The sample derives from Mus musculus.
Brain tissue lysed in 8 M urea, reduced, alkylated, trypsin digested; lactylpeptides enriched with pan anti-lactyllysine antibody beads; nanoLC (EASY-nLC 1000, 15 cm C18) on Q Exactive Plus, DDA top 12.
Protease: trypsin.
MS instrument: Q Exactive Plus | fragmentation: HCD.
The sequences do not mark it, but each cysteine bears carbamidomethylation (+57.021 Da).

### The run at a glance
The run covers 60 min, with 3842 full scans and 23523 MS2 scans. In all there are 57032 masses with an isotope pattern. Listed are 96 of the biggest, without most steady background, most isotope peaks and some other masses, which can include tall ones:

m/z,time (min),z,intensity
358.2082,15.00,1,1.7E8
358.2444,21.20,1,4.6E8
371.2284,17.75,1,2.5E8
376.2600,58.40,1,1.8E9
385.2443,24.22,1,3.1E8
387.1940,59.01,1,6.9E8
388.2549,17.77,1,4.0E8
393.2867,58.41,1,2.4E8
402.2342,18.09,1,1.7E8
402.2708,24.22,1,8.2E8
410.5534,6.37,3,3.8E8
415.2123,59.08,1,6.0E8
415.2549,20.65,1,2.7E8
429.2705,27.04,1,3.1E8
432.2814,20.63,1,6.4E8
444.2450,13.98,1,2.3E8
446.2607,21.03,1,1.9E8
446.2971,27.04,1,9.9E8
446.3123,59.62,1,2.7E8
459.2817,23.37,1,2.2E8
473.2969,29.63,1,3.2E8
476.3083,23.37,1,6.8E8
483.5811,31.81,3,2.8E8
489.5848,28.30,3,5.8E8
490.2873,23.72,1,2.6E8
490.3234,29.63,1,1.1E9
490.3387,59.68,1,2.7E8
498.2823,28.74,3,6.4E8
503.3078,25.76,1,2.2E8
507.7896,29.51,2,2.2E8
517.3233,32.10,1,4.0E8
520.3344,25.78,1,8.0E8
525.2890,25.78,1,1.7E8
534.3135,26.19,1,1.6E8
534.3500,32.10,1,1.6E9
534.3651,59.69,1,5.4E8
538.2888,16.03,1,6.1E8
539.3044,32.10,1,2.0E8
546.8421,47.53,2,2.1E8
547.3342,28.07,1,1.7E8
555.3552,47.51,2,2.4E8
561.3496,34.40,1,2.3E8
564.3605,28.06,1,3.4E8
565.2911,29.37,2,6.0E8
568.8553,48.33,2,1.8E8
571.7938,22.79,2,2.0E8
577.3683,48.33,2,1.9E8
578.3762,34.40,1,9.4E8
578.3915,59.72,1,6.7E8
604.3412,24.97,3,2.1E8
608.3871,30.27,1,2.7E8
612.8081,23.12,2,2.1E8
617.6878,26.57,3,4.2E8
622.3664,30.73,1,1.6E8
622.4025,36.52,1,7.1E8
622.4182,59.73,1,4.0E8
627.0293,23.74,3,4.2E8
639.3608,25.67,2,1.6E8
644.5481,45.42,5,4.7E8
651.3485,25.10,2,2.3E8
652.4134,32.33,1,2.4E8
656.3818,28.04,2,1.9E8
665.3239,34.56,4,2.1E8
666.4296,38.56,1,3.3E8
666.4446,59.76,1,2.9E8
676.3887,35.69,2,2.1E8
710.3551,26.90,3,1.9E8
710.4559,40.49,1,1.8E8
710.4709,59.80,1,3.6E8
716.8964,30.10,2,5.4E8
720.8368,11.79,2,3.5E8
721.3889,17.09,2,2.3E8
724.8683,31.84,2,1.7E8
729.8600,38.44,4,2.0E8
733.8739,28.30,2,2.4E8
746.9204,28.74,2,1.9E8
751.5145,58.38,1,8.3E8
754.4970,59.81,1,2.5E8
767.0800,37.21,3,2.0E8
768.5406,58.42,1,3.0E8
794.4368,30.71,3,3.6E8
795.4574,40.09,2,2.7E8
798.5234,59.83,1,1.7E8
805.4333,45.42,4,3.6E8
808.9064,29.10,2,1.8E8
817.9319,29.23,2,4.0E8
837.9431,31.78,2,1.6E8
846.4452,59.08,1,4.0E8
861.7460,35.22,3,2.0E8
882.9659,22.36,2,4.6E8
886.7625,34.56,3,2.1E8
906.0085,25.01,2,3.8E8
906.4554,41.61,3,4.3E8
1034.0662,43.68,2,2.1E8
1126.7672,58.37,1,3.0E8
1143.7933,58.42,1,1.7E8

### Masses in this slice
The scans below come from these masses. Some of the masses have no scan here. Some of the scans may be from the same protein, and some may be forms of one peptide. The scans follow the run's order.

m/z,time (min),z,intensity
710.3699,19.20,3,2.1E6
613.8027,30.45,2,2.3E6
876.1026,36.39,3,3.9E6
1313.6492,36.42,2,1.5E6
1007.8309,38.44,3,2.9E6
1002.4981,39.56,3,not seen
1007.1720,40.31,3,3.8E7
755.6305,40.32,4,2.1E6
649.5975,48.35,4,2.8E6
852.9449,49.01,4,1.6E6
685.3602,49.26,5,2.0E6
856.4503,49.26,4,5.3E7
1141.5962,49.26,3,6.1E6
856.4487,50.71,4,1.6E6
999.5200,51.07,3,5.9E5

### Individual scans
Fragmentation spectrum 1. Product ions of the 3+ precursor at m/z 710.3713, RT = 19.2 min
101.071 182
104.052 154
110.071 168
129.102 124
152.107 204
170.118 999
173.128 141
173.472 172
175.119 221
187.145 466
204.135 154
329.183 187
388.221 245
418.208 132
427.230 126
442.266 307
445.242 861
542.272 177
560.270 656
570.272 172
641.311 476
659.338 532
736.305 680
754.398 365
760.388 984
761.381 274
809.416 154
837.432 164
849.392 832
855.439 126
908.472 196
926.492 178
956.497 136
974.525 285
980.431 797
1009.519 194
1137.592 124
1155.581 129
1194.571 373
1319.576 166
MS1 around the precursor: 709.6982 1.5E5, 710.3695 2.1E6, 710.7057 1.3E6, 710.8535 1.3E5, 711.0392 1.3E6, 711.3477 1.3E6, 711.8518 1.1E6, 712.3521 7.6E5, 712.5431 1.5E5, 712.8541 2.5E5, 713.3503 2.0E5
Leading candidate: MTTVHAITATQK(hib)TVDGPSGK [90%]
Peak identities:
mz,ion
204.135,y2
388.221,y4
445.242,y5
560.270,y6
659.338,y7
760.388,y8
974.525,y9
570.272,b5
641.311,b6
754.398,b7
855.439,b8
1155.581,b11
129.102,y1-H2O
427.230,y5-H2O
956.497,y9-H2O
837.432,b8-H2O
908.472,b9-H2O
1009.519,b10-H2O
101.071,immonium Q
104.052,immonium M
110.071,immonium H

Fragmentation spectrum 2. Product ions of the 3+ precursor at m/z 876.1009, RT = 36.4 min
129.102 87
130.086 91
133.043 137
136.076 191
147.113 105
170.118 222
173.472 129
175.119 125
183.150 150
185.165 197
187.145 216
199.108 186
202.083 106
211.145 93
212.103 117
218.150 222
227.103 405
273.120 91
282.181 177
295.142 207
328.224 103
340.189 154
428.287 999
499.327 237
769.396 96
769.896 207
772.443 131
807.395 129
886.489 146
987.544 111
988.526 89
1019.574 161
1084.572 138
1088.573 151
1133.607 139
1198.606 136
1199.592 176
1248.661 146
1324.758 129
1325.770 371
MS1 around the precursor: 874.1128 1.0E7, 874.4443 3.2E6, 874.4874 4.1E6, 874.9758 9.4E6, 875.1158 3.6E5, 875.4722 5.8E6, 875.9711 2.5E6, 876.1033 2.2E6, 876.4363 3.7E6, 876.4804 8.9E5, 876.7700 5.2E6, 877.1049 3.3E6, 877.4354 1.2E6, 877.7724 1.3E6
Leading candidate: YDNSLK(hib)IVSNASCTTNCLAPLAK [40%]; else something unlisted [60%]
Peak identities:
mz,ion
147.113,y1
218.150,y2
428.287,y4
499.327,y5
772.443,y7
886.489,y8
987.544,y9
1088.573,y10
807.395,b6
129.102,y1-H2O
130.086,y1-NH3
273.120,int(SNA)
282.181,int(LAP)
133.043,immonium C(cam)
136.076,immonium Y

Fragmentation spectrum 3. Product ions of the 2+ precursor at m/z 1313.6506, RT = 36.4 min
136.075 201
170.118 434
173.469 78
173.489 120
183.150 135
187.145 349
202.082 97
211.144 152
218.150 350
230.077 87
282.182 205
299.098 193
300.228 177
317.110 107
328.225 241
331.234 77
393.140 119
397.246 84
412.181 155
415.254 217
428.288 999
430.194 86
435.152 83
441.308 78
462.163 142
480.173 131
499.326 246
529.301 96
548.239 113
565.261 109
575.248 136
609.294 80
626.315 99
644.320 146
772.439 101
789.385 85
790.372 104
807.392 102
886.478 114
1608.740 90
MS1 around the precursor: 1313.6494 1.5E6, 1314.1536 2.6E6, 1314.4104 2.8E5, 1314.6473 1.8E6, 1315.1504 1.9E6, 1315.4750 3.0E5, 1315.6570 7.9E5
Leading candidate: YDNSLK(hib)IVSNASCTTNCLAPLAK [40%]; else something unlisted [60%]
Peak identities:
mz,ion
218.150,y2
331.234,y3
428.288,y4
499.326,y5
772.439,y7
886.478,y8
393.140,b3
480.173,b4
807.392,b6
462.163,b4-H2O
575.248,b5-H2O
789.385,b6-H2O
183.150,int(PL-CO)
202.082,int(NS)
211.144,int(PL)
230.077,int(DN)
282.182,int(LAP)
299.098,int(DNS-H2O)
300.228,int(LK(hib)-CO)
317.110,int(DNS)
328.225,int(LK(hib))
397.246,int(SLK(hib)-H2O)
415.254,int(SLK(hib))
430.194,int(DNSL)
441.308,int(LK(hib)I)
529.301,int(NSLK(hib))
136.075,immonium Y

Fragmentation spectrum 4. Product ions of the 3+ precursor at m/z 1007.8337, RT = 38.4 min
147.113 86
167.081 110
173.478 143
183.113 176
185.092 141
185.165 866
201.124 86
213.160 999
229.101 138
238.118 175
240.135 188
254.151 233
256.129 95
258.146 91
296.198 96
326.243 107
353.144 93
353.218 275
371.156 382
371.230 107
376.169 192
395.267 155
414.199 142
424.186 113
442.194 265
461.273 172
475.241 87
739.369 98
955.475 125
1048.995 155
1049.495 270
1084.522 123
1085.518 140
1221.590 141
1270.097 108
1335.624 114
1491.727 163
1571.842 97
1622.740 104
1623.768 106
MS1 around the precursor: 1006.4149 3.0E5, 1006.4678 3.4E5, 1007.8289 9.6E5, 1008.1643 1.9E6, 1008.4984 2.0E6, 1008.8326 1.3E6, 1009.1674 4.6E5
Leading candidate: VIISAPSADAPMFVMGVNH(ox)EK(lac)YDNSLK [30%]; else VIISAPSADAPMFVM(ox)GVNHEK(lac)YDNSLK [5%]; else something unlisted [65%]
Peak identities (best match):
mz,ion
147.113,y1
461.273,y4
739.369,y6
1221.590,y9
1335.624,y10
1491.727,y12
1622.740,y13
1048.995,y17++
1084.522,y18++
213.160,b2
326.243,b3
395.267,b4-H2O
185.165,a2
167.081,int(PS-H2O)
183.113,int(IS-H2O)
185.092,int(PS)
201.124,int(IS)
229.101,int(PM)
238.118,int(SAP-H2O)
256.129,int(SAP)
371.156,int(PSAD)
376.169,int(PMF)
442.194,int(PSADA)
475.241,int(PMFV)
1049.495,y17++ 13C

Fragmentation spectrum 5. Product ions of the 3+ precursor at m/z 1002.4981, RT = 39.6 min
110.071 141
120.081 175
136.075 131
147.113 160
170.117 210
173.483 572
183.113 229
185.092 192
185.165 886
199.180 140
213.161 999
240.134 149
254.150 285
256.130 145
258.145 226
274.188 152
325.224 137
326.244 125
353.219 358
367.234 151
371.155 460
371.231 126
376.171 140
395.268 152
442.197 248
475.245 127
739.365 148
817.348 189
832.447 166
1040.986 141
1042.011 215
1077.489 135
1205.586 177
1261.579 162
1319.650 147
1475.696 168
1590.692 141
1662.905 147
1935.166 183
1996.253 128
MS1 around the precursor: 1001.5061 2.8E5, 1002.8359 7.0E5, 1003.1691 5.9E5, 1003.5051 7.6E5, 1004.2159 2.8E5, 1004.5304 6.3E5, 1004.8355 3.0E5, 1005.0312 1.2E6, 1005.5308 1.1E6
Leading candidate: VIISAPSADAPMFVMGVNHEK(lac)YDNSLK [35%]; else something unlisted [65%]
Peak identities:
mz,ion
147.113,y1
739.365,y6
1205.586,y9
1475.696,y12
1040.986,y17++
1261.579,y22++
213.161,b2
326.244,b3
395.268,b4-H2O
185.165,a2
256.130,int(SAP)
371.155,int(PSAD)
376.171,int(PMF)
442.197,int(PSADA)
110.071,immonium H
120.081,immonium F
136.075,immonium Y

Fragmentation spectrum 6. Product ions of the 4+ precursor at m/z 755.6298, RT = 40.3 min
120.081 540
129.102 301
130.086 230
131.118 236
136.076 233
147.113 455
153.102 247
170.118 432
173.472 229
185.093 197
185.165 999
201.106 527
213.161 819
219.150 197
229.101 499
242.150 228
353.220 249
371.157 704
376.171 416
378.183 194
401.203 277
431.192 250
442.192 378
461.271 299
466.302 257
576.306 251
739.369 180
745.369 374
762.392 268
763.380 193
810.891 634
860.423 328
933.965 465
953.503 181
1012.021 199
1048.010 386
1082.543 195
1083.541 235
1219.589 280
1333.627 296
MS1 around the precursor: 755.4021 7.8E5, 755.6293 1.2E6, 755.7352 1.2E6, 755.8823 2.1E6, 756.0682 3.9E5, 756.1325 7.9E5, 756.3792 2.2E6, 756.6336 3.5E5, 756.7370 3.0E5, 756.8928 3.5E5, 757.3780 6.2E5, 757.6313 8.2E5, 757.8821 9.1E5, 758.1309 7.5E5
Leading candidate: VIISAPSADAPMFVMGVNHEK(hib)YDNSLK [90%]
Peak identities:
mz,ion
147.113,y1
461.271,y4
576.306,y5
739.369,y6
953.503,y7
1082.543,y8
1219.589,y9
1333.627,y10
745.369,y12++
810.891,y13++
860.423,y14++
933.965,y15++
1048.010,y17++
1083.541,y18++
213.161,b2
129.102,y1-H2O
130.086,y1-NH3
466.302,b5-H2O
185.165,a2
185.093,int(PS)
201.106,int(PM-CO)
229.101,int(PM)
371.157,int(PSAD)
376.171,int(PMF)
442.192,int(PSADA)
120.081,immonium F
136.076,immonium Y

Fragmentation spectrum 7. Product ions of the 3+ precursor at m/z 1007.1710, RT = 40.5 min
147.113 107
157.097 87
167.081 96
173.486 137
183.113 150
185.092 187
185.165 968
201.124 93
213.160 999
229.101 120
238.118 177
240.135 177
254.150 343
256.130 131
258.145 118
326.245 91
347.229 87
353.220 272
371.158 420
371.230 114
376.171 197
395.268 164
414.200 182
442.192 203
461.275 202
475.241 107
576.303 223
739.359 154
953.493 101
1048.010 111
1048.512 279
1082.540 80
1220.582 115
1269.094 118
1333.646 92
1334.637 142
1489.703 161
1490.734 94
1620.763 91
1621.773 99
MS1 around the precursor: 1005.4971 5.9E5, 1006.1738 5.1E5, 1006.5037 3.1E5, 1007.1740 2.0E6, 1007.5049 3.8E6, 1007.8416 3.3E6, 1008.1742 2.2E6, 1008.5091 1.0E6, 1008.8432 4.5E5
The same neutral mass as scan 6, in a different charge state and at about the same time. Shared peaks include that scan's y1, y4, y5, y6, y7, y8, y10 and y17++.
Leading candidate: VIISAPSADAPMFVMGVNHEK(hib)YDNSLK [90%]
Peak identities:
mz,ion
147.113,y1
347.229,y3
461.275,y4
576.303,y5
739.359,y6
953.493,y7
1082.540,y8
1333.646,y10
1489.703,y12
1620.763,y13
1048.010,y17++
213.160,b2
326.245,b3
395.268,b4-H2O
185.165,a2
157.097,int(GV)
167.081,int(PS-H2O)
183.113,int(IS-H2O)
185.092,int(PS)
201.124,int(IS)
229.101,int(PM)
238.118,int(SAP-H2O)
256.130,int(SAP)
371.158,int(PSAD)
376.171,int(PMF)
442.192,int(PSADA)
475.241,int(PMFV)
1621.773,y13 13C

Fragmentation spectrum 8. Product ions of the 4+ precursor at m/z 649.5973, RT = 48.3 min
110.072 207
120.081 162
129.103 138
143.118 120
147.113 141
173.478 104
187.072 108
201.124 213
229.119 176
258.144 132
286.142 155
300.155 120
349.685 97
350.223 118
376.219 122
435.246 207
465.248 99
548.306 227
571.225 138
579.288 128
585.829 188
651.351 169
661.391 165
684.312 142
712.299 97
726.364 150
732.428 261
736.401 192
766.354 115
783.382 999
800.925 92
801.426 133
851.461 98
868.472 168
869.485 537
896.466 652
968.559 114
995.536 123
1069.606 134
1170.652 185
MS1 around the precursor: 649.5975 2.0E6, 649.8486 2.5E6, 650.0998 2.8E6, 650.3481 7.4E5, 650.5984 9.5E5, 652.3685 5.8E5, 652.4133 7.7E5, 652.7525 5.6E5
Leading candidate: VIHDNFGIVEGLMTTVHAITATQK [99%]
Peak identities:
mz,ion
147.113,y1
376.219,y3
548.306,y5
661.391,y6
732.428,y7
869.485,y8
435.246,y8++
968.559,y9
1069.606,y10
1170.652,y11
585.829,y11++
651.351,y12++
736.401,y14++
800.925,y15++
350.223,b3
465.248,b4
579.288,b5
726.364,b6
783.382,b7
896.466,b8
995.536,b9
129.103,y1-H2O
258.144,y2-NH3
766.354,b7-NH3
868.472,a8
187.072,int(EG)
201.124,int(TV)
229.119,int(VE)
286.142,int(VEG)
300.155,int(EGL)
110.072,immonium H
120.081,immonium F
801.426,y15++ 13C

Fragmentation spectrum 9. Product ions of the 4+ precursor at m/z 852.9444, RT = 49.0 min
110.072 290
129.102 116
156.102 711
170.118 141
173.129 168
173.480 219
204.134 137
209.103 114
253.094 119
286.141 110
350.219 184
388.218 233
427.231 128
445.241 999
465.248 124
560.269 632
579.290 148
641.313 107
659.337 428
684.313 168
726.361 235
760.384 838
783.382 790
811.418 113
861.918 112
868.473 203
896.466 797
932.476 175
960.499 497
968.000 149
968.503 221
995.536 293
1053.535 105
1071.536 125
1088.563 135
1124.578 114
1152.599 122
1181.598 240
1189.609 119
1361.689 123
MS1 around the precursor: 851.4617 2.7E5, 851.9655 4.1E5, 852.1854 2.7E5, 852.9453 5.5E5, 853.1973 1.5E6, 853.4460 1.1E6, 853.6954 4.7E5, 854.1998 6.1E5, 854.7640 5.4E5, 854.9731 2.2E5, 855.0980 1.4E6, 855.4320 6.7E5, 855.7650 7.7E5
Compared with scan 8, the neutral mass is about 813.39 Da heavier. Recurring here: that scan's b3, b4, b5, b6, b7, b8 and b9. Shifted by that mass: that scan's y1 to 960.499 (y9 here), y3 to 1189.609 (y11 here), y5 to 1361.689 (y13 here).
Leading candidate: VIHDNFGIVEGLMTTVHAITATQK(lac)TVDGPSGK [90%]
Peak identities:
mz,ion
204.134,y2
388.218,y4
445.241,y5
560.269,y6
659.337,y7
760.384,y8
960.499,y9
1088.563,y10
1189.609,y11
1361.689,y13
350.219,b3
465.248,b4
579.290,b5
726.361,b6
783.382,b7
896.466,b8
995.536,b9
1124.578,b10
1181.598,b11
932.476,b17++
968.000,b18++
129.102,y1-H2O
427.231,y5-H2O
1071.536,y10-NH3
1152.599,b22-NH3++
868.473,a8
209.103,int(HA)
253.094,int(HD)
286.141,int(VEG)
110.072,immonium H
968.503,b18++ 13C

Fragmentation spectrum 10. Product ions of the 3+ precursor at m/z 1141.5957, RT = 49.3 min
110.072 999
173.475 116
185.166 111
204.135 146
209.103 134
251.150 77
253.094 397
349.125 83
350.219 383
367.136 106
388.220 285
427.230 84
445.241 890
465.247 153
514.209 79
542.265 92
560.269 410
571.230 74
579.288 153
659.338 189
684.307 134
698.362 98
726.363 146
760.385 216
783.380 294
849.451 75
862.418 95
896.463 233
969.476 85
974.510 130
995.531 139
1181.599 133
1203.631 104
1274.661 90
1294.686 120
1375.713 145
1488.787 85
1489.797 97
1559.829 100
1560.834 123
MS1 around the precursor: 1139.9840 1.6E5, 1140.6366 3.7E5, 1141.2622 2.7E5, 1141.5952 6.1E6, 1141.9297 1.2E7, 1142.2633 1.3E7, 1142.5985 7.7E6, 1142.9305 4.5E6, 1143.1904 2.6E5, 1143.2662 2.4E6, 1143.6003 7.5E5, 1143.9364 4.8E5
Relative to scan 1, the neutral mass is about 1293.67 Da heavier. The peaks in common include that scan's y2, y4, y5, y6, y7, y8 and y9.
Leading candidate: VIHDNFGIVEGLMTTVHAITATQK(hib)TVDGPSGK [90%]
Peak identities:
mz,ion
204.135,y2
388.220,y4
445.241,y5
560.269,y6
659.338,y7
760.385,y8
974.510,y9
1203.631,y11
1274.661,y12
1375.713,y13
1488.787,y14
1559.829,y15
350.219,b3
465.247,b4
579.288,b5
726.363,b6
783.380,b7
896.463,b8
995.531,b9
1181.599,b11
1294.686,b12
427.230,y5-H2O
185.166,a2
698.362,a6
209.103,int(HA)
251.150,int(IH)
253.094,int(HD)
367.136,int(HDN)
514.209,int(HDNF)
110.072,immonium H
1489.797,y14 13C
1560.834,y15 13C

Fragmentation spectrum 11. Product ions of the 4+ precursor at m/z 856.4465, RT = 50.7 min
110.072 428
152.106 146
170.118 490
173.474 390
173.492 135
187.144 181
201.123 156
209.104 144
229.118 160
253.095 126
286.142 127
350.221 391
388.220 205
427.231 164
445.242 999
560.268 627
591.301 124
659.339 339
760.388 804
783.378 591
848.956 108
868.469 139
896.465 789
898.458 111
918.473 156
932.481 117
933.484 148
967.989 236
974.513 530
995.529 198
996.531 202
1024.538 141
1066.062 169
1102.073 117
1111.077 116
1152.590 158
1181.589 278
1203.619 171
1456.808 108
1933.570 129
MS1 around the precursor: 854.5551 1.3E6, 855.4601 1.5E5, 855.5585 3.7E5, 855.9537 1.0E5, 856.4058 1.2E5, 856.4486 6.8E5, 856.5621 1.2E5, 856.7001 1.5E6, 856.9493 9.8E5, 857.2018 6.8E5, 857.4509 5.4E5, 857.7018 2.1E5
The same neutral mass as scan 10, at another charge. The peaks in common include scan 10's b11, y4, y5, y6, y7, y8, y9 and y11.
Leading candidate: VIHDNFGIVEGLMTTVHAITATQK(hib)TVDGPSGK [90%]
Peak identities:
mz,ion
388.220,y4
445.242,y5
560.268,y6
659.339,y7
760.388,y8
974.513,y9
1203.619,y11
848.956,y16++
350.221,b3
783.378,b7
896.465,b8
995.529,b9
1181.589,b11
591.301,b11++
932.481,b17++
967.989,b18++
1024.538,b19++
427.231,y5-H2O
1066.062,b20-H2O++
1102.073,b21-NH3++
1152.590,b22-NH3++
868.469,a8
201.123,int(TV)
209.104,int(HA)
229.118,int(VE)
253.095,int(HD)
286.142,int(VEG)
110.072,immonium H
996.531,b9 13C

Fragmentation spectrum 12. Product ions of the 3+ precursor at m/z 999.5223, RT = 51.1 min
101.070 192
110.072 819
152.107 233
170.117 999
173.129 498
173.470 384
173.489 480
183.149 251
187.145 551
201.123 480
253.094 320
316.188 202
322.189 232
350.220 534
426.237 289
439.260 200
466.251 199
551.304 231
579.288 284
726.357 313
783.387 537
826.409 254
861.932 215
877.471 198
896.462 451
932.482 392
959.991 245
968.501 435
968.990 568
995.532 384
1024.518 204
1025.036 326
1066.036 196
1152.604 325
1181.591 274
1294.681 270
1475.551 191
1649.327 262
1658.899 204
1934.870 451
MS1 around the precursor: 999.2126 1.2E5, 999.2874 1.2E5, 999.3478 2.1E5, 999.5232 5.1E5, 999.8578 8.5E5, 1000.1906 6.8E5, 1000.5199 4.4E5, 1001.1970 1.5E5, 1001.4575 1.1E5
Leading candidate: VIHDNFGIVEGLMTTVHAITATQK(hib)TVD [40%]; else something unlisted [60%]
Peak identities:
mz,ion
350.220,b3
579.288,b5
726.357,b6
783.387,b7
896.462,b8
995.532,b9
1181.591,b11
1294.681,b12
932.482,b17++
1024.518,b19++
1066.036,b20-H2O++
1152.604,b22-NH3++
322.189,int(HAI)
101.070,immonium Q
110.072,immonium H

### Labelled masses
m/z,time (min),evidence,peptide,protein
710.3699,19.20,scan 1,MTTVHAITATQK(hib)TVDGPSGK,Gapdh
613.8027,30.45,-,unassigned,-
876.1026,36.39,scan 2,YDNSLK(hib)IVSNASCTTNCLAPLAK (only a guess),"Gapdh, if the peptide is right"
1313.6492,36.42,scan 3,YDNSLK(hib)IVSNASCTTNCLAPLAK (only a guess),"Gapdh, if the peptide is right"
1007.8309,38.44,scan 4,VIISAPSADAPMFVMGVNH(ox)EK(lac)YDNSLK (only a guess),"Gapdh, if the peptide is right"
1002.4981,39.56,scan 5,VIISAPSADAPMFVMGVNHEK(lac)YDNSLK (only a guess),"Gapdh, if the peptide is right"
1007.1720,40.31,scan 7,VIISAPSADAPMFVMGVNHEK(hib)YDNSLK,Gapdh
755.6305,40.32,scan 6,VIISAPSADAPMFVMGVNHEK(hib)YDNSLK,Gapdh
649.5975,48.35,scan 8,VIHDNFGIVEGLMTTVHAITATQK,Gapdh
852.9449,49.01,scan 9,VIHDNFGIVEGLMTTVHAITATQK(lac)TVDGPSGK,Gapdh
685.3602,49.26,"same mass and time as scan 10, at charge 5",VIHDNFGIVEGLMTTVHAITATQK(hib)TVDGPSGK,Gapdh
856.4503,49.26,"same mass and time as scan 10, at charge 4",VIHDNFGIVEGLMTTVHAITATQK(hib)TVDGPSGK,Gapdh
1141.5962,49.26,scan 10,VIHDNFGIVEGLMTTVHAITATQK(hib)TVDGPSGK,Gapdh
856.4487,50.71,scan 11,VIHDNFGIVEGLMTTVHAITATQK(hib)TVDGPSGK,Gapdh
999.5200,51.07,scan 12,VIHDNFGIVEGLMTTVHAITATQK(hib)TVD (only a guess),"Gapdh, if the peptide is right"

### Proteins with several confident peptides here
- Scans 1, 6, 7, 8, 9, 10 and 11: 4 peptides of Glyceraldehyde-3-phosphate dehydrogenase (Gapdh, P16858). These scans cover residues 117-143 and 161-192 of its 333 residues. Scans 2, 3, 4, 5 and 12 may belong here too.